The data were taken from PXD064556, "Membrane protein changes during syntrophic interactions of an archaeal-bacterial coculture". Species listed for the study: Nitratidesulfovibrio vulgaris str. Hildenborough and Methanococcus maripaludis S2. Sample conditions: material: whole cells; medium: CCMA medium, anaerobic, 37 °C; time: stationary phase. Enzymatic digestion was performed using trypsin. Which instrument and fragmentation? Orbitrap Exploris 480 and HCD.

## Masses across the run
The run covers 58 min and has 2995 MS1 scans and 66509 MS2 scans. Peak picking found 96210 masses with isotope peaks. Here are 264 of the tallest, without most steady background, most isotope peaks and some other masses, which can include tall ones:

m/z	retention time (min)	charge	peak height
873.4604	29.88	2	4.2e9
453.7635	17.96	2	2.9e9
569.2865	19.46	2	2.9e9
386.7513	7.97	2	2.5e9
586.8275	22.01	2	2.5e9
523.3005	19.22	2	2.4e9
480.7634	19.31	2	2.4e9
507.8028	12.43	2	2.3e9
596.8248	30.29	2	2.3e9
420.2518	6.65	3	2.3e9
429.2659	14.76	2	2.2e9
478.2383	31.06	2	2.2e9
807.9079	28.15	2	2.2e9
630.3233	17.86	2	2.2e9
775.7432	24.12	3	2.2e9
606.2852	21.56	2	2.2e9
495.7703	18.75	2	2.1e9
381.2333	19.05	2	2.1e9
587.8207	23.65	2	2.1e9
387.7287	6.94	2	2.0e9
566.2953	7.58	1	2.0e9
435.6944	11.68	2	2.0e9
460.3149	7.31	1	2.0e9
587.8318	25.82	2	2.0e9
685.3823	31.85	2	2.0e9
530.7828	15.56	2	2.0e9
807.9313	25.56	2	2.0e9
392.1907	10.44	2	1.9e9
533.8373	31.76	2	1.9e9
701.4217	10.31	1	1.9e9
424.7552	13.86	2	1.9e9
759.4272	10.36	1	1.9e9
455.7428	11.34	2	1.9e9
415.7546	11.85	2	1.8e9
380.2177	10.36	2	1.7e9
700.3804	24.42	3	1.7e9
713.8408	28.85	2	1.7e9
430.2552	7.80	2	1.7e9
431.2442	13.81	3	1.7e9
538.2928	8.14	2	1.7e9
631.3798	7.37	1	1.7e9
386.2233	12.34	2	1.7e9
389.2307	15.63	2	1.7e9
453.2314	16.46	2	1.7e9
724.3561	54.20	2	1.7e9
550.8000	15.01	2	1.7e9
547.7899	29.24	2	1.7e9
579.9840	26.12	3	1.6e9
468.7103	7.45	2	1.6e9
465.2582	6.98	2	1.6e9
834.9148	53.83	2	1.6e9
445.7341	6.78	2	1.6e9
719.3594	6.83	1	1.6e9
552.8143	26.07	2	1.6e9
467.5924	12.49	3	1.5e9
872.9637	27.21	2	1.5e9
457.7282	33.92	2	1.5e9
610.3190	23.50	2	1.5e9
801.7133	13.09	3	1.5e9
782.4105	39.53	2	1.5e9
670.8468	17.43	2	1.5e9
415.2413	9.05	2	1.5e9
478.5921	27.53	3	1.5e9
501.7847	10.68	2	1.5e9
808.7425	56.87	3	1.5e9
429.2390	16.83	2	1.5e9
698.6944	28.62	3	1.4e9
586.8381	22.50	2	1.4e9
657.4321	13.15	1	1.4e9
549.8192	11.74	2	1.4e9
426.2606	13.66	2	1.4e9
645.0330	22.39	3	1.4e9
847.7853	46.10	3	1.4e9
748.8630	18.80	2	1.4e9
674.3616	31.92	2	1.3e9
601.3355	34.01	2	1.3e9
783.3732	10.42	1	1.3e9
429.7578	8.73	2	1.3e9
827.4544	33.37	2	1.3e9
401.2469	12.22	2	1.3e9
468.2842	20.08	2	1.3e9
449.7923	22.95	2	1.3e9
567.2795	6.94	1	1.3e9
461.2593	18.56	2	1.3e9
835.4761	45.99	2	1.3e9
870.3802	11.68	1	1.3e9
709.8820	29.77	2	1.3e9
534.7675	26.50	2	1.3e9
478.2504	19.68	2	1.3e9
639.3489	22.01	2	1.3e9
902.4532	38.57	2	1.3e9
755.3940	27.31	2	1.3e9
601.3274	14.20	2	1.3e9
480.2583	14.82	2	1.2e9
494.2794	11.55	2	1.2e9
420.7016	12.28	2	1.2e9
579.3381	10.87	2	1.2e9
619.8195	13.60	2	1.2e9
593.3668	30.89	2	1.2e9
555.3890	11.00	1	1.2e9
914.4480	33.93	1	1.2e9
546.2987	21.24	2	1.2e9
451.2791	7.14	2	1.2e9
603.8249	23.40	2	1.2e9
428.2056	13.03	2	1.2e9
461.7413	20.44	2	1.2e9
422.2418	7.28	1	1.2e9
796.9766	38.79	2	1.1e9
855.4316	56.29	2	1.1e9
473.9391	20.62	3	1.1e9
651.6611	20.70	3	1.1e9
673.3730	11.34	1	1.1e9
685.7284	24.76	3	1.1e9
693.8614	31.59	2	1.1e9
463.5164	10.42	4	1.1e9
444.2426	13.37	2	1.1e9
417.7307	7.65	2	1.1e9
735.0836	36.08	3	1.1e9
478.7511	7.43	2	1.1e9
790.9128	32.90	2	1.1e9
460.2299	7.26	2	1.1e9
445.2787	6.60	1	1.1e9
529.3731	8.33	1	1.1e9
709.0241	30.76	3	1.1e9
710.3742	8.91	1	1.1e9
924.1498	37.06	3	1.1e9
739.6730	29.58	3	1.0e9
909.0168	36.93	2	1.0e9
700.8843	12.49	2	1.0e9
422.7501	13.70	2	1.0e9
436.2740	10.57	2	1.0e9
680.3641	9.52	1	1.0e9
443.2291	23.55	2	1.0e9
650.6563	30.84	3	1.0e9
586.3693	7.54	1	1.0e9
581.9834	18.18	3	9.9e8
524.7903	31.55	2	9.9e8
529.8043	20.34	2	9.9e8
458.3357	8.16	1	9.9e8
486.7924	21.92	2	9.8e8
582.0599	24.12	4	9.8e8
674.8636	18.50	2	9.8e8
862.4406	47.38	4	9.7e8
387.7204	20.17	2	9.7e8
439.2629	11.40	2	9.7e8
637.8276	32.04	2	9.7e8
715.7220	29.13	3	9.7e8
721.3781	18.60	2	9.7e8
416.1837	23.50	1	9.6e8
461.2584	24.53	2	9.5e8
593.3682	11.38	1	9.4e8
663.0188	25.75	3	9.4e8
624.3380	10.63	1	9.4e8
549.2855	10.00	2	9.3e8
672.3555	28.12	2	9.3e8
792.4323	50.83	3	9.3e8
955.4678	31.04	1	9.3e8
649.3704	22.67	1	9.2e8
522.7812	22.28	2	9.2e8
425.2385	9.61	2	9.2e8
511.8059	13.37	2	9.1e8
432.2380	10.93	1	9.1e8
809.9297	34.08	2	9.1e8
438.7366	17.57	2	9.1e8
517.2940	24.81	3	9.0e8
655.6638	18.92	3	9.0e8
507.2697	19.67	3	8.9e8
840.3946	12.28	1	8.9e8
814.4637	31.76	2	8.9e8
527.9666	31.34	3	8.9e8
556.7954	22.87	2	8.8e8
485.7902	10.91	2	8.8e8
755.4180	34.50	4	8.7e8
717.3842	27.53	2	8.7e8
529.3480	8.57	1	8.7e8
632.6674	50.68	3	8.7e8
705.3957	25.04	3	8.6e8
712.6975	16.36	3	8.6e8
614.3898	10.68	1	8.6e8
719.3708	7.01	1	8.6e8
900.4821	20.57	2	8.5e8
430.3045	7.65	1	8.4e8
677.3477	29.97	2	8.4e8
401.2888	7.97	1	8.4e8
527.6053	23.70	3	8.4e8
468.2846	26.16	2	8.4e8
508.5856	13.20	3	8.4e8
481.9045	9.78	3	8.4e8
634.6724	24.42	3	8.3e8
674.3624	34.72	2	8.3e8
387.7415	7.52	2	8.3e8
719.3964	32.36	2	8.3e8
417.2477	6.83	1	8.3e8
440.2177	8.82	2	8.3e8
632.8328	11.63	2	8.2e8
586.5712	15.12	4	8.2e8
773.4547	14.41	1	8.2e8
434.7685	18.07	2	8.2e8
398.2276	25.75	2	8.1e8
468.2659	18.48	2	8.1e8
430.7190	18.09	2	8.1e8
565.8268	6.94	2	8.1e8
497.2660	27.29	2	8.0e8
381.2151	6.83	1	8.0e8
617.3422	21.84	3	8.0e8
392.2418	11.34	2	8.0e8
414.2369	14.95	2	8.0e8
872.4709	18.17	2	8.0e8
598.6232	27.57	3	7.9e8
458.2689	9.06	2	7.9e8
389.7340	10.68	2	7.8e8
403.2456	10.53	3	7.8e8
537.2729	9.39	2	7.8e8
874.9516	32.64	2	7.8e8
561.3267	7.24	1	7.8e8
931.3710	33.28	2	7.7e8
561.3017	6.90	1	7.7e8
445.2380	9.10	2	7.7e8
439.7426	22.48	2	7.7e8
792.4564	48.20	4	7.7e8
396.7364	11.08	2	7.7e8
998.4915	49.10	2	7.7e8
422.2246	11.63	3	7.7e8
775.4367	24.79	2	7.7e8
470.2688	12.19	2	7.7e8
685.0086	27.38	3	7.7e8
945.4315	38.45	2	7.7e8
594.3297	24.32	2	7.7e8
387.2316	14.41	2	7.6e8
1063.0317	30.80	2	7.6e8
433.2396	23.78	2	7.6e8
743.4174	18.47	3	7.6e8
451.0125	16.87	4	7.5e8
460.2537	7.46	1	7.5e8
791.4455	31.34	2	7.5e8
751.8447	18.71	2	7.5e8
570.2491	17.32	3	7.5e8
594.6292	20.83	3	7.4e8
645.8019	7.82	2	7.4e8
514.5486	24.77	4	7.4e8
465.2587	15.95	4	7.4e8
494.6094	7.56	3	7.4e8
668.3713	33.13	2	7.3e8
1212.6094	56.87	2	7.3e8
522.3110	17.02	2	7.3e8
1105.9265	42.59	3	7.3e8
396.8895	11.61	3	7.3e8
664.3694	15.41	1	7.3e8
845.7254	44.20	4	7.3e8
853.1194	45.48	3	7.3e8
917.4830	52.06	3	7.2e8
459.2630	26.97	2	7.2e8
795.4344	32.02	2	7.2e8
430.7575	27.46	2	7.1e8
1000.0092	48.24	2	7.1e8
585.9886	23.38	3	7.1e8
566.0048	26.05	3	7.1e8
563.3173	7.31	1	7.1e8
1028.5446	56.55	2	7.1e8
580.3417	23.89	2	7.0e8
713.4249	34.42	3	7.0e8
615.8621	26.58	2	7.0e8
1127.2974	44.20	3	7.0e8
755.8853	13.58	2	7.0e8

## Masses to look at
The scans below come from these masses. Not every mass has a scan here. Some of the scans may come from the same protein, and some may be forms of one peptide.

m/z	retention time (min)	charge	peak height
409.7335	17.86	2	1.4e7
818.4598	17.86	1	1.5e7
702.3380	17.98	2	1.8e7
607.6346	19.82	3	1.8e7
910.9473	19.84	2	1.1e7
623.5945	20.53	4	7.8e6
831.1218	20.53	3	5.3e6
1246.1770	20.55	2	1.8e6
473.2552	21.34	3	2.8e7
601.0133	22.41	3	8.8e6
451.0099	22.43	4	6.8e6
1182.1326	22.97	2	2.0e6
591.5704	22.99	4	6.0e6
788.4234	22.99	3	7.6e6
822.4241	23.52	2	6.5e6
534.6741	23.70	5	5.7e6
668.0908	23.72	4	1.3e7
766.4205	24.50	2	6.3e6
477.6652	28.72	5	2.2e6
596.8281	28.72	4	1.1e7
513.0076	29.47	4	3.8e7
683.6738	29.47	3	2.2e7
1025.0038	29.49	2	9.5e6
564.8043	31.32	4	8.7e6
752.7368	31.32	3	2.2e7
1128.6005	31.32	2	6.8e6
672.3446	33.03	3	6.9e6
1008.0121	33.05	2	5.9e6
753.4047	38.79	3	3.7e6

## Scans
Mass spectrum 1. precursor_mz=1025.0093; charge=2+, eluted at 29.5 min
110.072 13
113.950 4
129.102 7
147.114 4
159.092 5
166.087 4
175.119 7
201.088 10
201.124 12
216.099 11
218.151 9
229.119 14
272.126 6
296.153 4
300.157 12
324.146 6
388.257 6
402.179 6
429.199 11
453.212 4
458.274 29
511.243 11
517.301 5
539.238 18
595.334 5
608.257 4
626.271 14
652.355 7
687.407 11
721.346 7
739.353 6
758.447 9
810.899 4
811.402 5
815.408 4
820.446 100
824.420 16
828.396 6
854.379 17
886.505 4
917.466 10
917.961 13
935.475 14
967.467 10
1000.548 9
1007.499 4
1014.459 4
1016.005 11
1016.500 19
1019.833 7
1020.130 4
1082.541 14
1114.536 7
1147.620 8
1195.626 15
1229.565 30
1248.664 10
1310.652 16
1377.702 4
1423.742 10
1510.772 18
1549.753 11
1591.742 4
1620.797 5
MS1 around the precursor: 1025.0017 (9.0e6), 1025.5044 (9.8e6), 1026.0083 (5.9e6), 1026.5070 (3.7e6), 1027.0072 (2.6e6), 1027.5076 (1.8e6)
Ion assignments:
mz,ion
175.119,y1
458.274,y4
595.334,y5
652.355,y6
820.446,y8
935.475,y9
1082.541,y10
1195.626,y11
1310.652,y12
1423.742,y13
1510.772,y14
824.420,y15²⁺
917.466,y16²⁺
216.099,b2
402.179,b3
539.238,b4
626.271,b5
739.353,b6
854.379,b7
967.467,b8
1114.536,b9
1229.565,b10
1591.742,b14
815.408,y15-H2O²⁺
608.257,b5-H2O
721.346,b6-H2O
511.243,a4
1016.005,precursor-H2O²⁺
1016.500,precursor-NH3²⁺
201.124,int SL
296.153,int WH-CO
324.146,int WH
453.212,int HSLD
110.072,immonium H
159.092,immonium W
917.961,y16²⁺ iso1
First choice: SQWHSLDLFDPAGHPVSR (confidence 0.99)
Likely interfering peptide: DIAEANGETFNQAGLEAVAK (2+), giving y1 147.114, y2 218.151, b2 229.119, b3 300.157, y4 388.257, b4 429.199, y5 517.301, y7 687.407, y8 758.447, y9 886.505, y10 1000.548, y11 1147.620, y12 1248.664, y13 1377.702

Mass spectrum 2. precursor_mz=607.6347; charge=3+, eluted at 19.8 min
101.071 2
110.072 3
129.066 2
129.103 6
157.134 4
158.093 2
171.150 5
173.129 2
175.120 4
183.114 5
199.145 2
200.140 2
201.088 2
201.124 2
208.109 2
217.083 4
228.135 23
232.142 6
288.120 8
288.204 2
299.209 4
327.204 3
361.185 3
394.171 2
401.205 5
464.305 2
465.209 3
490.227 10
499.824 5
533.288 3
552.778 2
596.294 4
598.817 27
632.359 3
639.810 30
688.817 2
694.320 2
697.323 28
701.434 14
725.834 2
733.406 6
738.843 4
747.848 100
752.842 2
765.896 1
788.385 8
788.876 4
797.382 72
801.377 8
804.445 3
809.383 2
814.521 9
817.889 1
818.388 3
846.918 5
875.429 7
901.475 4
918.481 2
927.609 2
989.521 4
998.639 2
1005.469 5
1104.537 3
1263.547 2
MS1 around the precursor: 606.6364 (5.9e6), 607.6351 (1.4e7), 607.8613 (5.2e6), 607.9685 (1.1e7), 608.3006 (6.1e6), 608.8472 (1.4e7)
Ion assignments:
mz,ion
175.120,y1
232.142,y2
361.185,y3
490.227,y4
801.377,y7
552.778,y9²⁺
596.294,y10²⁺
639.810,y11²⁺
697.323,y12²⁺
747.848,y13²⁺
797.382,y14²⁺
846.918,y15²⁺
875.429,y16²⁺
129.066,b2
228.135,b3
327.204,b4
158.093,y1-NH3
688.817,y12-NH3²⁺
738.843,y13-H2O²⁺
788.876,y14-NH3²⁺
101.071,a2
200.140,a3
299.209,a4
171.150,int VV-CO
173.129,int VT-CO
183.114,int VT-H2O
199.145,int VV
201.124,int VT
First choice: AGVVTDSSFRPVDEEGR (confidence 0.99)
Likely interfering peptide: SEALIGKEVLR (2+), giving b2 217.083, b3 288.120, y2 288.204, b4 401.205, y6 701.434, y7 814.521, y8 927.609, y9 998.639

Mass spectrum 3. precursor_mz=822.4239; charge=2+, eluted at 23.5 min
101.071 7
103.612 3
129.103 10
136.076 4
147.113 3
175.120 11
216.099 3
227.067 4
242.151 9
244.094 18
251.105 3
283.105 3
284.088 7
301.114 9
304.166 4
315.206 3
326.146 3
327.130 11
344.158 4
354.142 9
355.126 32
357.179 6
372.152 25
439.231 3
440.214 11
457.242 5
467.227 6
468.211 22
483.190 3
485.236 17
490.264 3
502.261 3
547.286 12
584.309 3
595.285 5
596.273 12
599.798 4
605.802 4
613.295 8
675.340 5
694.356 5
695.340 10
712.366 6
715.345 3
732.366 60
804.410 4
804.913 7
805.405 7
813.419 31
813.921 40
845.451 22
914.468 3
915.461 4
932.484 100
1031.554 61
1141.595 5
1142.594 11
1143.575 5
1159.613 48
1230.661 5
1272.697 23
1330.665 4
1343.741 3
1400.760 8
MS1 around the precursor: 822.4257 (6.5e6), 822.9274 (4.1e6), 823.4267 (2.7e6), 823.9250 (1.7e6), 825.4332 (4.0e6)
Ion assignments:
mz,ion
175.120,y1
304.166,y2
490.264,y4
547.286,y5
675.340,y6
732.366,y7
845.451,y8
932.484,y9
1031.554,y10
1159.613,y11
1272.697,y12
1343.741,y13
1400.760,y14
244.094,b2
301.114,b3
372.152,b4
485.236,b5
613.295,b6
712.366,b7
715.345,y7-NH3
914.468,y9-H2O
915.461,y9-NH3
1141.595,y11-H2O
1142.594,y11-NH3
227.067,b2-NH3
283.105,b3-H2O
284.088,b3-NH3
354.142,b4-H2O
355.126,b4-NH3
467.227,b5-H2O
468.211,b5-NH3
595.285,b6-H2O
596.273,b6-NH3
694.356,b7-H2O
695.340,b7-NH3
101.071,a1
216.099,a2
344.158,a4
457.242,a5
813.419,precursor-H2O²⁺
242.151,int LQ
357.179,int DGAL
813.921,precursor-H2O²⁺ iso1
First choice: QDGALQVSIGQGSVER (confidence 0.99)

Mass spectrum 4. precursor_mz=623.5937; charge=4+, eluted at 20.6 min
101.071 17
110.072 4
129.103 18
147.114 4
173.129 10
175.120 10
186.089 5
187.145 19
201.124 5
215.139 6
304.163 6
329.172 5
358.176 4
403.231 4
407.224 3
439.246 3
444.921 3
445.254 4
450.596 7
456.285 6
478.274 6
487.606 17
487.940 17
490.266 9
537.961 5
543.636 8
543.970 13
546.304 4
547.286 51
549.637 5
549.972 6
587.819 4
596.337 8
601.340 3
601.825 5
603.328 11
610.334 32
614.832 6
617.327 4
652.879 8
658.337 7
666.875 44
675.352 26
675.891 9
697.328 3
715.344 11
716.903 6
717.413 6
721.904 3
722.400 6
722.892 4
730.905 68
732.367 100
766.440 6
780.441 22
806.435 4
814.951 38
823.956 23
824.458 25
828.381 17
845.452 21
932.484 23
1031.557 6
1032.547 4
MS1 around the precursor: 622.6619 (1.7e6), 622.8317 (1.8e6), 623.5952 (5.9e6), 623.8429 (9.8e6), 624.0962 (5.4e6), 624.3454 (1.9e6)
Against scan 3, this peptide measures about 847.51 Da heavier. Recurring here: scan 3's y1, y2, y4, y5, y7, y8, y9 and y10.
Ion assignments:
mz,ion
175.120,y1
304.163,y2
403.231,y3
490.266,y4
547.286,y5
732.367,y7
845.452,y8
932.484,y9
1031.557,y10
456.285,b4
546.304,b9²⁺
610.334,b11²⁺
407.224,b11³⁺
666.875,b12²⁺
444.921,b12³⁺
730.905,b13²⁺
487.606,b13³⁺
780.441,b14²⁺
823.956,b15²⁺
549.637,b15³⁺
329.172,y6-H2O²⁺
715.344,y7-NH3
358.176,y7-NH3²⁺
601.825,b11-NH3²⁺
721.904,b13-H2O²⁺
814.951,b15-H2O²⁺
173.129,int SI-CO
186.089,int GQ
201.124,int SI
101.071,immonium Q
110.072,immonium H
445.254,b12³⁺ iso1
487.940,b13³⁺ iso1
549.972,b15³⁺ iso1
722.400,b13-H2O²⁺ iso1
824.458,b15²⁺ iso1
First choice: KVLDVHRQDGALQVSIGQGSVER (confidence 0.99)

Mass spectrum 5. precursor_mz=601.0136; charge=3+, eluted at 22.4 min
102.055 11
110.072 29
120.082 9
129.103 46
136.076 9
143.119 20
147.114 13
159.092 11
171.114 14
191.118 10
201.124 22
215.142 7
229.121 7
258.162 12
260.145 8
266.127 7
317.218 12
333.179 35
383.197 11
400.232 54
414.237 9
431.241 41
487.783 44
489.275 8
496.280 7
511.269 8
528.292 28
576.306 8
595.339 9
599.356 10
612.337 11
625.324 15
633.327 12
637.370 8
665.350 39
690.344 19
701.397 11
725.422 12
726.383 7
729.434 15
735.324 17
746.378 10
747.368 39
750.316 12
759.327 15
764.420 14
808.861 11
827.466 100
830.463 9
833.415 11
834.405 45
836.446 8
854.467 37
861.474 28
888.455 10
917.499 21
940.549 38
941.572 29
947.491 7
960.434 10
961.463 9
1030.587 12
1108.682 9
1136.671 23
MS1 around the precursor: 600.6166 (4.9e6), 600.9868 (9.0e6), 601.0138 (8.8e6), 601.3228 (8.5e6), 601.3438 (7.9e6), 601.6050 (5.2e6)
Ion assignments:
mz,ion
400.232,y4
528.292,y5
665.350,y6
333.179,y6²⁺
764.420,y7
861.474,y8
431.241,y8²⁺
487.783,y9²⁺
599.356,b5
827.466,b7
414.237,b7²⁺
940.549,b8
1136.671,b10
637.370,b11²⁺
701.397,b12²⁺
511.269,y5-NH3
191.118,b3-H2O²⁺
1108.682,a10
595.339,precursor-NH3³⁺
201.124,int TV
229.121,int LD
266.127,int HQ
102.055,immonium E
110.072,immonium H
First choice: IRETVLDLPVHQPAGR (confidence 0.90)
Likely interfering peptide: KTPGVEIEISGGGSGNGIK (3+), giving y1 147.114, y3 317.218, b6 612.337, b7 725.422, y9 746.378, y10 833.415, b8 854.467

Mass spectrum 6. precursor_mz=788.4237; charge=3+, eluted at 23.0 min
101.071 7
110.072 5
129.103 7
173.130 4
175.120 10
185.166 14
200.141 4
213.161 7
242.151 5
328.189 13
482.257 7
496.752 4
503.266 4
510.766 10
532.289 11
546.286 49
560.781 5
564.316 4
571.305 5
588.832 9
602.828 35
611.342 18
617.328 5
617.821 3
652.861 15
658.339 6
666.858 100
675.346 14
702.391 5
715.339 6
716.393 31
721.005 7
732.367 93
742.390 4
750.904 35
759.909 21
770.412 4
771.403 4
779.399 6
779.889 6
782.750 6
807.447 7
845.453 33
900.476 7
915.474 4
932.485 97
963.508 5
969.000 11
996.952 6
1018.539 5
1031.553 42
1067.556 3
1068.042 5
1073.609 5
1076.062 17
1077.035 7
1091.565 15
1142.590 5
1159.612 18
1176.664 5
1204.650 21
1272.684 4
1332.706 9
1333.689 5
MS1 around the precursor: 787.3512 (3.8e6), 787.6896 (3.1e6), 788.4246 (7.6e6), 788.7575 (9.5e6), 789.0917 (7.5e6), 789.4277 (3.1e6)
Relative to scan 4, the neutral mass is about 128.10 Da lighter. Recurring here: that scan's y1, y7, y8, y9 and y10. Moved by the same mass, divided by the ion's charge: that scan's b4 to 328.189 (b3 here), b9²⁺ to 482.257 (b8²⁺ here), b11²⁺ to 546.286 (b10²⁺ here), b12²⁺ to 602.828 (b11²⁺ here), b13²⁺ to 666.858 (b12²⁺ here).
Ion assignments:
mz,ion
175.120,y1
675.346,y6
732.367,y7
845.453,y8
932.485,y9
1031.553,y10
1159.612,y11
900.476,y17²⁺
969.000,y18²⁺
1018.539,y19²⁺
1076.062,y20²⁺
213.161,b2
328.189,b3
564.316,b5
963.508,b8
482.257,b8²⁺
510.766,b9²⁺
1091.565,b10
546.286,b10²⁺
1204.650,b11
602.828,b11²⁺
1332.706,b12
666.858,b12²⁺
716.393,b13²⁺
759.909,b14²⁺
715.339,y7-NH3
1142.590,y11-NH3
571.305,y11-H2O²⁺
658.339,b12-NH3²⁺
750.904,b14-H2O²⁺
807.447,b15-H2O²⁺
185.166,a2
782.750,precursor-NH3³⁺
242.151,int LQ
101.071,immonium Q
110.072,immonium H
First choice: VLDVHRQDGALQVSIGQGSVER (confidence 0.99)

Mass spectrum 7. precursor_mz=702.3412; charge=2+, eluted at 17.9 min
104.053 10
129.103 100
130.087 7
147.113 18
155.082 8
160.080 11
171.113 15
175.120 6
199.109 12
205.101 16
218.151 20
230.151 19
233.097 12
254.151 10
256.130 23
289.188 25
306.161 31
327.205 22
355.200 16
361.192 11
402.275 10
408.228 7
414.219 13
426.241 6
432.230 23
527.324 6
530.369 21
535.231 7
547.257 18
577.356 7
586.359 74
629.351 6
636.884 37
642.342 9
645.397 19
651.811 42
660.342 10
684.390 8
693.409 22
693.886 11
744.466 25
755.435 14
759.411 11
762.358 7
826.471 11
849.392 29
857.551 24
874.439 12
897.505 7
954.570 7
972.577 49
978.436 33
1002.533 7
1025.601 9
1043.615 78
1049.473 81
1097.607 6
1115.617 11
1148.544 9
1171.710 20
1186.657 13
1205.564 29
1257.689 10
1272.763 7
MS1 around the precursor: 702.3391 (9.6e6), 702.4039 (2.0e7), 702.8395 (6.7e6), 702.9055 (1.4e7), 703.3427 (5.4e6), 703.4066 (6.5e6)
Ion assignments:
mz,ion
175.120,y1
306.161,y2
535.231,y4
762.358,y6
849.392,y7
978.436,y8
1049.473,y9
1148.544,y10
1205.564,y11
651.811,y12²⁺
199.109,b2
256.130,b3
355.200,b4
426.241,b5
408.228,b5-H2O
171.113,a2
327.205,a4
254.151,int PGV
104.053,immonium M
First choice: TPGVAESNINDMR (confidence 0.99)
Likely interfering peptide: MTKADLVDKIAAK (2+), giving y1 147.113, y2 218.151, b2 233.097, y3 289.188, b3 361.192, y4 402.275, b4 432.230, y5 530.369, b5 547.257, y6 645.397, b6 660.342, y7 744.466, b7 759.411, y8 857.551, b8 874.439, y9 972.577, b9 1002.533, y10 1043.615, b10 1115.617, y11 1171.710, b11 1186.657, b12 1257.689, y12 1272.763

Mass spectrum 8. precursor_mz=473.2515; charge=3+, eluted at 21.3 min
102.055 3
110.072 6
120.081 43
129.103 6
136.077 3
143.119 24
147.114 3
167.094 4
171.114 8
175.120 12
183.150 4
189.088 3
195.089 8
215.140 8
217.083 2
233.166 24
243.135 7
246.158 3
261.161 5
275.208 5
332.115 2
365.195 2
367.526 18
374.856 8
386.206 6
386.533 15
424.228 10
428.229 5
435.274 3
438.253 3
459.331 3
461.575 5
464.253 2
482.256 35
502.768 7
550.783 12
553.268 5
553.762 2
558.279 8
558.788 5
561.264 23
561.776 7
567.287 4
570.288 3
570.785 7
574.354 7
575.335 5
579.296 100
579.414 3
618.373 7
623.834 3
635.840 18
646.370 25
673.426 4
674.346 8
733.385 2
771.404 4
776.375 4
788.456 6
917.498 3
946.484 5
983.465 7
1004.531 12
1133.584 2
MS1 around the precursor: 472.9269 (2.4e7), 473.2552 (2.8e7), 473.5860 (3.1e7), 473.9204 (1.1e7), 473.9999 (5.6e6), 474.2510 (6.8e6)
Ion assignments:
mz,ion
175.120,y1
482.256,y8²⁺
550.783,y9²⁺
367.526,y9³⁺
579.296,y10²⁺
386.533,y10³⁺
635.840,y11²⁺
424.228,y11³⁺
261.161,b2
776.375,y6-NH3
946.484,y8-NH3
570.288,y10-H2O²⁺
570.785,y10-NH3²⁺
233.166,a2
167.094,int GH-CO
195.089,int GH
365.195,int LGHG
102.055,immonium E
110.072,immonium H
120.081,immonium F
First choice: FLGHGLFAERDR (confidence 0.90)
Likely interfering peptide: GLLESEDVDAIKK (3+), giving y1 147.114, b2 171.114, y2 275.208, y4 459.331, y6 673.426, y7 788.456, y8 917.498, y9 1004.531

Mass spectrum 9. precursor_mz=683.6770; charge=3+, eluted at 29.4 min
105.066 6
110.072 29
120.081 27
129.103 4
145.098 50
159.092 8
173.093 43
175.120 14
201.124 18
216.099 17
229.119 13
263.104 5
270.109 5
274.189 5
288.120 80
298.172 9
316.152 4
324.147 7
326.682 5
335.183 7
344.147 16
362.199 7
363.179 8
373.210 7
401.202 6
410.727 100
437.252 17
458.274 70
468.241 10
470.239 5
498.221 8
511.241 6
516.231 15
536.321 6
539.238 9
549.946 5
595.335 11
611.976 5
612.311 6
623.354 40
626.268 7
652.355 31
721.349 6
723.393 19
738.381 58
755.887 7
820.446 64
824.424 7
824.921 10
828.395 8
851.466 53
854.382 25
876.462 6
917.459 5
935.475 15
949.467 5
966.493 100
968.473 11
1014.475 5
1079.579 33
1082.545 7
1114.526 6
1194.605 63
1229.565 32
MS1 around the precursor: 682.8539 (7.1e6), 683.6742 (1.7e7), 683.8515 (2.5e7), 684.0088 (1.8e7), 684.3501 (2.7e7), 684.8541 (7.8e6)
Same neutral mass as scan 1, in a different charge state and at about the same time. Recurring here: scan 1's y4, y5, y6, y8, y9, y10, y15²⁺ and y16²⁺.
Ion assignments:
mz,ion
175.120,y1
458.274,y4
595.335,y5
298.172,y5²⁺
652.355,y6
326.682,y6²⁺
723.393,y7
362.199,y7²⁺
820.446,y8
410.727,y8²⁺
935.475,y9
468.241,y9²⁺
1082.545,y10
755.887,y14²⁺
824.424,y15²⁺
549.946,y15³⁺
917.459,y16²⁺
611.976,y16³⁺
216.099,b2
539.238,b4
626.268,b5
854.382,b7
1229.565,b10
721.349,b6-H2O
511.241,a4
201.124,int SL
229.119,int LD
263.104,int FD
316.152,int SLD
324.147,int WH
363.179,int PAGH
110.072,immonium H
120.081,immonium F
159.092,immonium W
612.311,y16³⁺ iso1
824.921,y15²⁺ iso1
First choice: SQWHSLDLFDPAGHPVSR (confidence 0.99)
Likely interfering peptide: TADLDLDSVYVR (2+), giving b2 173.093, y2 274.189, b3 288.120, b4 401.202, y3 437.252, b5 516.231, y4 536.321, y5 623.354, y6 738.381, y7 851.466, y8 966.493, y9 1079.579, y10 1194.605

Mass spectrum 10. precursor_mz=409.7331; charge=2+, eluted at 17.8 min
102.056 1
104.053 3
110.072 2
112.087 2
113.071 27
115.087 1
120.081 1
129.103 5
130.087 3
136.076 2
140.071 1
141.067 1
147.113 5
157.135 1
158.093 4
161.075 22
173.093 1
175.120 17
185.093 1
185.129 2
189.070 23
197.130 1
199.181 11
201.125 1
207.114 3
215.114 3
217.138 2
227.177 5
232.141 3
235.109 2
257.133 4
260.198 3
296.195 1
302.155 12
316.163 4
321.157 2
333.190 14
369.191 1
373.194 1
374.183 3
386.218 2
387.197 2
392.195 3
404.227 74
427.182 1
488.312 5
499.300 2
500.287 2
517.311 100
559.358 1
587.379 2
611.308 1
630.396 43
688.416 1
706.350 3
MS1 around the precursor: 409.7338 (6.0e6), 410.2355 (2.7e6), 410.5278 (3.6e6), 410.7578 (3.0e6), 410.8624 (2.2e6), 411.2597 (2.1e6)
Ion assignments:
mz,ion
175.120,y1
232.141,y2
333.190,y3
404.227,y4
517.311,y5
630.396,y6
189.070,b2
302.155,b3
158.093,y1-NH3
215.114,y2-NH3
316.163,y3-NH3
386.218,y4-H2O
387.197,y4-NH3
499.300,y5-H2O
500.287,y5-NH3
161.075,a2
157.135,int LA-CO
173.093,int AT
185.129,int LA
199.181,int IL-CO
227.177,int IL
104.053,immonium M
112.087,immonium R-NH3
First choice: GMILATGR (confidence 0.99)

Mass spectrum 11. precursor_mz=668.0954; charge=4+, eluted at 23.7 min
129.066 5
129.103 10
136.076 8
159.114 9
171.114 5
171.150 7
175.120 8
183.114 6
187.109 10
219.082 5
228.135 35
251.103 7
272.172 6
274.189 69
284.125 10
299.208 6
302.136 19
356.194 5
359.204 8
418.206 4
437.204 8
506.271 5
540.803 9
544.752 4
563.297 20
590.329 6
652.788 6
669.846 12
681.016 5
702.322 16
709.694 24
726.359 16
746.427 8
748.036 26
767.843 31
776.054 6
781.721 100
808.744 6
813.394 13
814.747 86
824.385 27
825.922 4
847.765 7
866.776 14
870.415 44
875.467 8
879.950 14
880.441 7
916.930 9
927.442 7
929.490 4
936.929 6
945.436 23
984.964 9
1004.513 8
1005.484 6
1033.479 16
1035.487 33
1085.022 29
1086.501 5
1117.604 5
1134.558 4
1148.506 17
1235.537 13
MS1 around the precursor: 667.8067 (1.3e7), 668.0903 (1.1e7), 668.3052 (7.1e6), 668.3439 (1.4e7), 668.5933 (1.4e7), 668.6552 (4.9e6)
Relative to scan 2, this peptide measures about 848.47 Da heavier. Shared peaks include that scan's b2, b3 and y1.
Ion assignments:
mz,ion
175.120,y1
274.189,y2
540.803,y9²⁺
669.846,y11²⁺
709.694,y18³⁺
748.036,y19³⁺
781.721,y20³⁺
814.747,y21³⁺
847.765,y22³⁺
866.776,y23³⁺
129.066,b2
228.135,b3
First choice: AGVVTDSSFRPVDEEGRVLHEDVR (confidence 0.90)
Likely interfering peptide: VSDYGSYGFSPR (2+), giving b2 187.109, y2 272.172, b3 302.136, y3 359.204, y4 506.271, y5 563.297, y6 726.359, y7 813.394, y8 870.415, y9 1033.479, y10 1148.506, y11 1235.537

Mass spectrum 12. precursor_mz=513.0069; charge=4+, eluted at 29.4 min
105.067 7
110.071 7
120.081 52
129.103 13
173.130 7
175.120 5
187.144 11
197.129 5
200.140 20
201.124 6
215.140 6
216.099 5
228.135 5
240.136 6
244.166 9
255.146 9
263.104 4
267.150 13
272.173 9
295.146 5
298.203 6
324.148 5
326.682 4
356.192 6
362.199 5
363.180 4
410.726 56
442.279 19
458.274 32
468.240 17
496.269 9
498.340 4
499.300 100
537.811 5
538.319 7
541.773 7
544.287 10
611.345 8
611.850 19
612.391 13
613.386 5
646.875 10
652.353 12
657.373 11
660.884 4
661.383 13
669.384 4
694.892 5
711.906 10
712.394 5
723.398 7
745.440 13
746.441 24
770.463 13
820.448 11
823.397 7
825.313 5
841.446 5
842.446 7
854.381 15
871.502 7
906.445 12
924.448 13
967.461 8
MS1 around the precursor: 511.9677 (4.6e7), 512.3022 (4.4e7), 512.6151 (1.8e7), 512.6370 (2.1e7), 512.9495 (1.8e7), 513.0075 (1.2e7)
Same neutral mass as scan 1, in a different charge state and at about the same time. The peaks in common include scan 1's b2, b7, b8, y1, y4, y6 and y8.
Ion assignments:
mz,ion
175.120,y1
458.274,y4
652.353,y6
326.682,y6²⁺
723.398,y7
362.199,y7²⁺
820.448,y8
410.726,y8²⁺
468.240,y9²⁺
541.773,y10²⁺
216.099,b2
854.381,b7
967.461,b8
363.180,int PAGH
110.071,immonium H
120.081,immonium F
First choice: SQWHSLDLFDPAGHPVSR (confidence 0.99)
Likely interfering peptide: NIQPTLTLLYHPK (3+), giving b2 228.135, y2 244.166, b3 356.192, y4 544.287, y5 657.373, y6 770.463, y7 871.502

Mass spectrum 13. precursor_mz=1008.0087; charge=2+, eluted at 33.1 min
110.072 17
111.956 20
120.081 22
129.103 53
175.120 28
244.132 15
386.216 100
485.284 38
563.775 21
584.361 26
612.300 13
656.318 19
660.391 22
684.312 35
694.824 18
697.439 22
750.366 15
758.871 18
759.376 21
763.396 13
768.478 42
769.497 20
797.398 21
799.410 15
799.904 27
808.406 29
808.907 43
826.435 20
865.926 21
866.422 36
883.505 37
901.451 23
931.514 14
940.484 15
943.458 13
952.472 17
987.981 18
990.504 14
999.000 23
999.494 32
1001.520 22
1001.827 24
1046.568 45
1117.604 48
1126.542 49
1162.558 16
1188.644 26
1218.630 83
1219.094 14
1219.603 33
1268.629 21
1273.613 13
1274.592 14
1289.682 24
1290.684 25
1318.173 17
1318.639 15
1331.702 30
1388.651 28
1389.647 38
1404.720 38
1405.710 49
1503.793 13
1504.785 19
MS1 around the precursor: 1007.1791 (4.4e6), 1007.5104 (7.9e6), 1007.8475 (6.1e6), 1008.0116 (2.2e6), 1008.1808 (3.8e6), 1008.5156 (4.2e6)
Ion assignments:
mz,ion
175.120,y1
660.391,y5
931.514,y8
1331.702,y12
763.396,y14²⁺
901.451,y16²⁺
684.312,b6
797.398,b7
656.318,a6
999.000,precursor-H2O²⁺
999.494,precursor-NH3²⁺
110.072,immonium H
120.081,immonium F
First choice: NVFEGHIGTEGVDLMLQR (confidence 0.90)
Likely interfering peptide: RGHNFTLNADFDKVDTAAYDALVVPGGR (3+), giving y4 386.216, y5 485.284, b5 612.300, y7 697.439, y8 768.478, b7 826.435, y9 883.505, b8 940.484, y10 1046.568, y11 1117.604, b10 1126.542, y12 1188.644, b11 1273.613, y13 1289.682, y14 1404.720, y15 1503.793

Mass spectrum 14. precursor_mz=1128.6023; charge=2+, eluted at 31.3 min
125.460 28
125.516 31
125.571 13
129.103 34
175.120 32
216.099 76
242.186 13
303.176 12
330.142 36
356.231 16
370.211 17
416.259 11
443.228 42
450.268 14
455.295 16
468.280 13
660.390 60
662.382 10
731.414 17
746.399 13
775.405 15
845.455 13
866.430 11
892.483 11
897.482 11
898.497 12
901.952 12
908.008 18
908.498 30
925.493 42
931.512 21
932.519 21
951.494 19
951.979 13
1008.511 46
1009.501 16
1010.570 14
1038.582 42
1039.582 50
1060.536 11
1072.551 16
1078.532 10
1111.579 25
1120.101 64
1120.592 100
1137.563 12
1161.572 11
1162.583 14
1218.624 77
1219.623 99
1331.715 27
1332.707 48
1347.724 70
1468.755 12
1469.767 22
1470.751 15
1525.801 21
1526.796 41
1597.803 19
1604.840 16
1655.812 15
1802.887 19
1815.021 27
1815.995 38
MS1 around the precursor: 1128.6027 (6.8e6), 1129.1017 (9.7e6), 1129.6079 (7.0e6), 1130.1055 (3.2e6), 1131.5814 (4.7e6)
Against scan 13, this peptide measures about 241.19 Da heavier. The peaks in common include scan 13's y1, y5, y8 and y12. Shifted by that mass: that scan's b6 to 925.493 (b8 here), b7 to 1038.582 (b9 here).
Ion assignments:
mz,ion
175.120,y1
303.176,y2
416.259,y3
660.390,y5
775.405,y6
931.512,y8
1060.536,y9
1161.572,y10
1218.624,y11
1331.715,y12
1468.755,y13
1525.801,y14
242.186,b2
356.231,b3
455.295,b4
731.414,b6
925.493,b8
1038.582,b9
1120.101,precursor-NH3²⁺
932.519,y8 iso1
1039.582,b9 iso1
1162.583,y10 iso1
1219.623,y11 iso1
First choice: LKNVFEGHIGTEGVDLMLQR (confidence 0.99)

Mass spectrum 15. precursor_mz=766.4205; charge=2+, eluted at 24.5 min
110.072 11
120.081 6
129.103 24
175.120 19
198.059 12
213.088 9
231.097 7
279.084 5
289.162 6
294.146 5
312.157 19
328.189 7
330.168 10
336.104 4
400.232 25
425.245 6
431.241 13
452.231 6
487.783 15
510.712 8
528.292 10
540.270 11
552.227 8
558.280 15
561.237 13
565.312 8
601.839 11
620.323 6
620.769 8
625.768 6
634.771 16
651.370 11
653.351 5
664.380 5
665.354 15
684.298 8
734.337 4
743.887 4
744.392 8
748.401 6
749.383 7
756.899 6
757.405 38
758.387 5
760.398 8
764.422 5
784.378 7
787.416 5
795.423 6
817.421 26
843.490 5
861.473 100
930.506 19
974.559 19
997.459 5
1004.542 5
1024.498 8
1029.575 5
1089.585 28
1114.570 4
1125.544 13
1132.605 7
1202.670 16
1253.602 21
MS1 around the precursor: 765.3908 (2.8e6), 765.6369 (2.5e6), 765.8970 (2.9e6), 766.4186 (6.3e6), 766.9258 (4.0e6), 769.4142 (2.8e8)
Relative to scan 5, this peptide measures about 269.19 Da lighter. The peaks in common include that scan's y4, y5, y6, y7, y8, y8²⁺ and y9²⁺. Shifted by that mass: scan 5's b5 to 330.168 (b3 here), b7 to 558.280 (b5 here).
Ion assignments:
mz,ion
175.120,y1
400.232,y4
528.292,y5
665.354,y6
764.422,y7
861.473,y8
431.241,y8²⁺
974.559,y9
487.783,y9²⁺
1089.585,y10
1202.670,y11
601.839,y11²⁺
651.370,y12²⁺
231.097,b2
330.168,b3
558.280,b5
1004.542,b9
1132.605,b10
213.088,b2-H2O
312.157,b3-H2O
425.245,b4-H2O
540.270,b5-H2O
653.351,b6-H2O
328.189,int VLD
110.072,immonium H
First choice: ETVLDLPVHQPAGR (confidence 0.99)

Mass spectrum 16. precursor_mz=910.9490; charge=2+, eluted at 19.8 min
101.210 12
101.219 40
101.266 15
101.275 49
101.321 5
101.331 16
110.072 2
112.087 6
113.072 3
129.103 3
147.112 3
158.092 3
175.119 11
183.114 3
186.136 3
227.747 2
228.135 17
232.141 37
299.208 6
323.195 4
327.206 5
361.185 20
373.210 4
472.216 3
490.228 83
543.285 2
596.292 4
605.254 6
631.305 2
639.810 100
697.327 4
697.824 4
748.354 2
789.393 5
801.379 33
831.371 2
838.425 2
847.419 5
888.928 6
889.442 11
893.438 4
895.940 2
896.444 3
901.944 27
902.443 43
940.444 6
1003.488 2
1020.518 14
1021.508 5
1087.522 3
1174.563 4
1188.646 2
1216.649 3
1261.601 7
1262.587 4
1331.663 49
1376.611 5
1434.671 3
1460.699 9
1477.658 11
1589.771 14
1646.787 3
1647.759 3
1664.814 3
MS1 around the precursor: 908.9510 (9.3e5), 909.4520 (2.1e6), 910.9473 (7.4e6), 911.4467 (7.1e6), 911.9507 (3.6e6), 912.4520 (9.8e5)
Same neutral mass as scan 2, at another charge and at about the same time. The peaks in common include that scan's y1, y2, y3, y4, y7, y10²⁺, y11²⁺ and y12²⁺.
Ion assignments:
mz,ion
175.119,y1
232.141,y2
361.185,y3
490.228,y4
605.254,y5
801.379,y7
596.292,y10²⁺
639.810,y11²⁺
697.327,y12²⁺
228.135,b3
327.206,b4
543.285,b6
1020.518,b10
1216.649,b12
1331.663,b13
1460.699,b14
1589.771,b15
1646.787,b16
158.092,y1-NH3
472.216,y4-H2O
940.444,y8-NH3
1087.522,y9-NH3
1174.563,y10-NH3
1261.601,y11-NH3
631.305,y11-NH3²⁺
1376.611,y12-NH3
1477.658,y13-NH3
1003.488,b10-NH3
299.208,a4
1188.646,a12
901.944,precursor-H2O²⁺
902.443,precursor-NH3²⁺
112.087,immonium R-NH3
697.824,y12²⁺ iso1
First choice: AGVVTDSSFRPVDEEGR (confidence 0.99)

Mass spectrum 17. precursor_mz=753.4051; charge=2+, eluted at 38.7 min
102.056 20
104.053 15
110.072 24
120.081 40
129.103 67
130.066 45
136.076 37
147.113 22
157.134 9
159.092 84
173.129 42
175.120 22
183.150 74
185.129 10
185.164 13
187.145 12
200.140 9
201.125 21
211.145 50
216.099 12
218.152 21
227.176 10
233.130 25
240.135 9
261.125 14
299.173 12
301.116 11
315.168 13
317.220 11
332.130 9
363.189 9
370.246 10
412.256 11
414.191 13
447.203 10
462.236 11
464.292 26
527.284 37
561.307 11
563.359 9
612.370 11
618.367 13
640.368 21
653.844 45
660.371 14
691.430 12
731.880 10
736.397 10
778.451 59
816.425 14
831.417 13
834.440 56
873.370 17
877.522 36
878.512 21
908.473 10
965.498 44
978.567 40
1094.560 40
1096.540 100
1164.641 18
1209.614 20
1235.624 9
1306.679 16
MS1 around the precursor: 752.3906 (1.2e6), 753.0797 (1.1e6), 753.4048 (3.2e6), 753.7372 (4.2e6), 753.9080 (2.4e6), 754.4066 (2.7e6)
Ion assignments: none
First choice: no peptide assigned
Seems to contain ions of: KQITFSEPYWTVSQVFVAK (3+), giving y1 147.113, y2 218.152, y3 317.220, b3 370.246, y5 563.359, y7 778.451, b7 834.440, y9 978.567, y10 1164.641

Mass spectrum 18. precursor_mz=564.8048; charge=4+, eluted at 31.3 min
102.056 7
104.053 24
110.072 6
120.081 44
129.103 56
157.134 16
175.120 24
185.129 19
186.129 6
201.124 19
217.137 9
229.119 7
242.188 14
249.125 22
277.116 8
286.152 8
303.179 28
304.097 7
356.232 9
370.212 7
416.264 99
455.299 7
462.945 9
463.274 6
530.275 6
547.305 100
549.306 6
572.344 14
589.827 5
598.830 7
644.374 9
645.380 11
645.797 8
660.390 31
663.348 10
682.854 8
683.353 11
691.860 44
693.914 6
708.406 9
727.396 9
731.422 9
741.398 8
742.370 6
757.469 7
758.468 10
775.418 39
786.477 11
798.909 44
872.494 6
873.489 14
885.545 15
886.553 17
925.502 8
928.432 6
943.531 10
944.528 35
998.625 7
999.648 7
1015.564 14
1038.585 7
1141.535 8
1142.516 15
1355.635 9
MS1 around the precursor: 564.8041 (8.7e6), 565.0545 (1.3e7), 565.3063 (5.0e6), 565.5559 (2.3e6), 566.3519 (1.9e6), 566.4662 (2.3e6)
The same neutral mass as scan 14, at another charge and at about the same time. The peaks in common include that scan's b6, b8, b9, y1, y2, y3, y5 and y6.
Ion assignments:
mz,ion
175.120,y1
303.179,y2
416.264,y3
547.305,y4
660.390,y5
775.418,y6
242.188,b2
356.232,b3
455.299,b4
731.422,b6
925.502,b8
1038.585,b9
598.830,b11²⁺
663.348,b12²⁺
691.860,b13²⁺
741.398,b14²⁺
798.909,b15²⁺
286.152,y2-NH3
530.275,y4-NH3
589.827,b11-H2O²⁺
682.854,b13-H2O²⁺
683.353,b13-NH3²⁺
201.124,int DL-CO
229.119,int DL
102.056,immonium E
104.053,immonium M
110.072,immonium H
120.081,immonium F
First choice: LKNVFEGHIGTEGVDLMLQR (confidence 0.99)

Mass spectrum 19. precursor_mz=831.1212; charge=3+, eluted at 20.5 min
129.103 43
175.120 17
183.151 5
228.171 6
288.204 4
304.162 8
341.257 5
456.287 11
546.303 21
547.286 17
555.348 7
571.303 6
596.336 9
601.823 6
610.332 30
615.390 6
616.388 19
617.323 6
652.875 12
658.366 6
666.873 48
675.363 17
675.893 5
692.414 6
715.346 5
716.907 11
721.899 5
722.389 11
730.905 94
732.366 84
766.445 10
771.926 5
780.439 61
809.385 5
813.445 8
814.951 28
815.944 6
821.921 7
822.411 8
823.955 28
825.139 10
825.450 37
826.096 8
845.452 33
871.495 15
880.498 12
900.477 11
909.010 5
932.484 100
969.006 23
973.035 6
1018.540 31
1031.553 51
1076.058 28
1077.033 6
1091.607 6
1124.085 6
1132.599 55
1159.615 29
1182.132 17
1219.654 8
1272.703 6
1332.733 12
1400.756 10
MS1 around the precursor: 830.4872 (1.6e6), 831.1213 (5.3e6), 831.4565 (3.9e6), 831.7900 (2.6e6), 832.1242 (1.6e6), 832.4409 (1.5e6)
The same neutral mass as scan 4, in a different charge state and at about the same time. The peaks in common include that scan's b15²⁺, y1, y2, y5, y7, y8, y9 and y10.
Ion assignments:
mz,ion
175.120,y1
304.162,y2
547.286,y5
732.366,y7
845.452,y8
932.484,y9
1031.553,y10
1159.615,y11
1272.703,y12
1400.756,y14
900.477,y17²⁺
969.006,y18²⁺
1018.540,y19²⁺
1076.058,y20²⁺
1132.599,y21²⁺
1182.132,y22²⁺
228.171,b2
341.257,b3
456.287,b4
555.348,b5
692.414,b6
1091.607,b9
546.303,b9²⁺
1219.654,b11
610.332,b11²⁺
1332.733,b12
666.873,b12²⁺
730.905,b13²⁺
780.439,b14²⁺
823.955,b15²⁺
880.498,b16²⁺
909.010,b17²⁺
973.035,b18²⁺
715.346,y7-NH3
571.303,y11-H2O²⁺
1124.085,y21-NH3²⁺
601.823,b11-NH3²⁺
658.366,b12-NH3²⁺
721.899,b13-H2O²⁺
722.389,b13-NH3²⁺
771.926,b14-NH3²⁺
814.951,b15-H2O²⁺
871.495,b16-H2O²⁺
825.450,precursor-NH3³⁺
First choice: KVLDVHRQDGALQVSIGQGSVER (confidence 0.99)

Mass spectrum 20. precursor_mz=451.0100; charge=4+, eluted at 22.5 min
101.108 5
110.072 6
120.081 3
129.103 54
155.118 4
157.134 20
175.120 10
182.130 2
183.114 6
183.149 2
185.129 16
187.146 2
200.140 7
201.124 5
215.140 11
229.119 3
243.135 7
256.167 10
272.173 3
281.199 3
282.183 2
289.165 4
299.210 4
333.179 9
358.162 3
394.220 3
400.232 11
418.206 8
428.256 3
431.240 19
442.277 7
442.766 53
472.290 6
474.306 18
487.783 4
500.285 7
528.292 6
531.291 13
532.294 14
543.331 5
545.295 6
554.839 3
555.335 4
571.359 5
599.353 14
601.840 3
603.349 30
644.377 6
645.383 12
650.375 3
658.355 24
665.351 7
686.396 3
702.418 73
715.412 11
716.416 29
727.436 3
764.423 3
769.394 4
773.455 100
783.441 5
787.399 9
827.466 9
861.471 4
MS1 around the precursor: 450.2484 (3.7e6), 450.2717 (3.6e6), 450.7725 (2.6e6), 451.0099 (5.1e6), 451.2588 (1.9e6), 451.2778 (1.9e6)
The same neutral mass as scan 5, at another charge and at about the same time. Shared peaks include that scan's y4, y5, y6, y6²⁺, y7, y8, y8²⁺ and y9²⁺.
Ion assignments:
mz,ion
175.120,y1
400.232,y4
528.292,y5
665.351,y6
333.179,y6²⁺
764.423,y7
861.471,y8
431.240,y8²⁺
487.783,y9²⁺
545.295,y10²⁺
601.840,y11²⁺
500.285,b4
599.353,b5
827.466,b7
472.290,a4
571.359,a5
110.072,immonium H
First choice: IRETVLDLPVHQPAGR (confidence 0.99)
Likely interfering peptide: ALALIEGRG (2+), giving b2 185.129, b3 256.167, y3 289.165, y4 418.206, y5 531.291, y6 644.377, y7 715.412

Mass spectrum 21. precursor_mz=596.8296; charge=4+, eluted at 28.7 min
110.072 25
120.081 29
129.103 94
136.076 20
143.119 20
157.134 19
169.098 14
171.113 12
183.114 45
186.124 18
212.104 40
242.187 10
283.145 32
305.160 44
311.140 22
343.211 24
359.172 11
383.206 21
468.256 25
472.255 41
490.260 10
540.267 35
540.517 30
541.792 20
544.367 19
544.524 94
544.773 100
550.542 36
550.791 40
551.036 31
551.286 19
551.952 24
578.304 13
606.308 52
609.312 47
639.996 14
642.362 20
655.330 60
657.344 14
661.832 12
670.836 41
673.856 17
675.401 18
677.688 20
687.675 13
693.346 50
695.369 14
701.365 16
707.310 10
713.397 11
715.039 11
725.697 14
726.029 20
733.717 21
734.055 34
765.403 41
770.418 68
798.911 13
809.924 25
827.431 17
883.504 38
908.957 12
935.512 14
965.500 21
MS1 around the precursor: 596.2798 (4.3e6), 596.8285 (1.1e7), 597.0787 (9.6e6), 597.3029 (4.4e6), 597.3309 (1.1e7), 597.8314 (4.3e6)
Relative to scan 18, this peptide measures about 128.10 Da heavier. Shared peaks include that scan's b2 and b15²⁺. Moved by the same mass: scan 18's y3 to 544.367 (y4 here), y4 to 675.401 (y5 here).
Ion assignments:
mz,ion
544.367,y4
675.401,y5
673.856,y12²⁺
827.431,y15²⁺
965.500,y17²⁺
715.039,y19³⁺
242.187,b2
798.911,b15²⁺
129.103,y1-H2O
713.397,b6-H2O
770.418,b7-H2O
110.072,immonium H
120.081,immonium F
First choice: LKNVFEGHIGTEGVDLMLQRK (confidence 0.90)

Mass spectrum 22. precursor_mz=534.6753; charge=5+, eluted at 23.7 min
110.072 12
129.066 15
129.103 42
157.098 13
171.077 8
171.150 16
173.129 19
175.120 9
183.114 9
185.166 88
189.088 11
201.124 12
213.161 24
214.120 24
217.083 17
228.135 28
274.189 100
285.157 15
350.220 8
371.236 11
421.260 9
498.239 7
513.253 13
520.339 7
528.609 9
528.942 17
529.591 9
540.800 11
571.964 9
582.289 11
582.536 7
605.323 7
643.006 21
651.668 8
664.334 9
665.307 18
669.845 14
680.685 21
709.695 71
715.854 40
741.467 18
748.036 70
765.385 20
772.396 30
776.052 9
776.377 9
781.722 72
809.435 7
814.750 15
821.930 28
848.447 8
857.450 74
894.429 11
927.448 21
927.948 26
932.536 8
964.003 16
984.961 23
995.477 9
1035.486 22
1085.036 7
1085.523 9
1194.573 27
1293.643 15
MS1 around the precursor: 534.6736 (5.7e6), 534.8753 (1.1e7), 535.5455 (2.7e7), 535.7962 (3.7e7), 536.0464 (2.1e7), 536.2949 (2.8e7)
Same neutral mass as scan 11, at another charge and at about the same time. The peaks in common include scan 11's y1, y2, y9²⁺, y11²⁺, y18³⁺, y19³⁺, y20³⁺ and y21³⁺.
Ion assignments:
mz,ion
175.120,y1
274.189,y2
540.800,y9²⁺
605.323,y10²⁺
669.845,y11²⁺
651.668,y16³⁺
680.685,y17³⁺
709.695,y18³⁺
748.036,y19³⁺
781.722,y20³⁺
814.750,y21³⁺
129.066,b2
228.135,b3
350.220,int VLH
110.072,immonium H
First choice: AGVVTDSSFRPVDEEGRVLHEDVR (confidence 0.99)
Likely interfering peptide: LVGGVAVIHVGAATETEMKEK (4+), giving b2 213.161, y5 664.334, y6 765.385, y7 894.429, y8 995.477, y11 1194.573, y12 1293.643

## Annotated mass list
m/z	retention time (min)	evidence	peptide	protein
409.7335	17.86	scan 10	GMILATGR	Anaerobic glycerol-3-phosphate dehydrogenase, B subunit, putative (Q72AQ3)
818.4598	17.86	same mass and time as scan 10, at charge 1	GMILATGR	Anaerobic glycerol-3-phosphate dehydrogenase, B subunit, putative (Q72AQ3)
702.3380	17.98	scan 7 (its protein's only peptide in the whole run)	TPGVAESNINDMR	Isochorismatase family protein (Q72G28) (rests on one peptide)
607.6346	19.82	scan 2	AGVVTDSSFRPVDEEGR	Anaerobic glycerol-3-phosphate dehydrogenase, B subunit, putative (Q72AQ3)
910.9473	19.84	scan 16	AGVVTDSSFRPVDEEGR	Anaerobic glycerol-3-phosphate dehydrogenase, B subunit, putative (Q72AQ3)
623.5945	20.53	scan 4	KVLDVHRQDGALQVSIGQGSVER	Anaerobic glycerol-3-phosphate dehydrogenase, B subunit, putative (Q72AQ3)
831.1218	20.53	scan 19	KVLDVHRQDGALQVSIGQGSVER	Anaerobic glycerol-3-phosphate dehydrogenase, B subunit, putative (Q72AQ3)
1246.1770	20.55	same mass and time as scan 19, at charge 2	KVLDVHRQDGALQVSIGQGSVER	Anaerobic glycerol-3-phosphate dehydrogenase, B subunit, putative (Q72AQ3)
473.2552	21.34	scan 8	FLGHGLFAERDR	Anaerobic glycerol-3-phosphate dehydrogenase, B subunit, putative (Q72AQ3)
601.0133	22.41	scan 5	IRETVLDLPVHQPAGR	Anaerobic glycerol-3-phosphate dehydrogenase, B subunit, putative (Q72AQ3)
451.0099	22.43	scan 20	IRETVLDLPVHQPAGR	Anaerobic glycerol-3-phosphate dehydrogenase, B subunit, putative (Q72AQ3)
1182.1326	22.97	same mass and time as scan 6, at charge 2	VLDVHRQDGALQVSIGQGSVER	Anaerobic glycerol-3-phosphate dehydrogenase, B subunit, putative (Q72AQ3)
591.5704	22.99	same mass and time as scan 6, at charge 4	VLDVHRQDGALQVSIGQGSVER	Anaerobic glycerol-3-phosphate dehydrogenase, B subunit, putative (Q72AQ3)
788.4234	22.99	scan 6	VLDVHRQDGALQVSIGQGSVER	Anaerobic glycerol-3-phosphate dehydrogenase, B subunit, putative (Q72AQ3)
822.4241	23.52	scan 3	QDGALQVSIGQGSVER	Anaerobic glycerol-3-phosphate dehydrogenase, B subunit, putative (Q72AQ3)
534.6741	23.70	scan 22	AGVVTDSSFRPVDEEGRVLHEDVR	Anaerobic glycerol-3-phosphate dehydrogenase, B subunit, putative (Q72AQ3)
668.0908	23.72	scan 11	AGVVTDSSFRPVDEEGRVLHEDVR	Anaerobic glycerol-3-phosphate dehydrogenase, B subunit, putative (Q72AQ3)
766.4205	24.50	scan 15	ETVLDLPVHQPAGR	Anaerobic glycerol-3-phosphate dehydrogenase, B subunit, putative (Q72AQ3)
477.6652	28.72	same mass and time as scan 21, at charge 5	LKNVFEGHIGTEGVDLMLQRK	Anaerobic glycerol-3-phosphate dehydrogenase, B subunit, putative (Q72AQ3)
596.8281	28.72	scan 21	LKNVFEGHIGTEGVDLMLQRK	Anaerobic glycerol-3-phosphate dehydrogenase, B subunit, putative (Q72AQ3)
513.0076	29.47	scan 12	SQWHSLDLFDPAGHPVSR	Anaerobic glycerol-3-phosphate dehydrogenase, B subunit, putative (Q72AQ3)
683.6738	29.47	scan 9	SQWHSLDLFDPAGHPVSR	Anaerobic glycerol-3-phosphate dehydrogenase, B subunit, putative (Q72AQ3)
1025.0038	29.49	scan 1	SQWHSLDLFDPAGHPVSR	Anaerobic glycerol-3-phosphate dehydrogenase, B subunit, putative (Q72AQ3)
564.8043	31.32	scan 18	LKNVFEGHIGTEGVDLMLQR	Anaerobic glycerol-3-phosphate dehydrogenase, B subunit, putative (Q72AQ3)
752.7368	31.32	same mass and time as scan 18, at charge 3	LKNVFEGHIGTEGVDLMLQR	Anaerobic glycerol-3-phosphate dehydrogenase, B subunit, putative (Q72AQ3)
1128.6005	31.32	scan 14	LKNVFEGHIGTEGVDLMLQR	Anaerobic glycerol-3-phosphate dehydrogenase, B subunit, putative (Q72AQ3)
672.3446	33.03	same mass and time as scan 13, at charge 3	NVFEGHIGTEGVDLMLQR	Anaerobic glycerol-3-phosphate dehydrogenase, B subunit, putative (Q72AQ3)
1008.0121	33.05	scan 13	NVFEGHIGTEGVDLMLQR	Anaerobic glycerol-3-phosphate dehydrogenase, B subunit, putative (Q72AQ3)
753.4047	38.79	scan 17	no label	-

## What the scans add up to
- Scans 1, 2, 3, 4, 5, 6, 8, 9, 10, 11, 12, 13, 14, 15, 16, 18, 19, 20, 21 and 22: 13 peptides of Anaerobic glycerol-3-phosphate dehydrogenase, B subunit, putative (DVU_1939, Q72AQ3, Nitratidesulfovibrio vulgaris). These scans cover residues 263-305 and 311-388 of its 427 residues.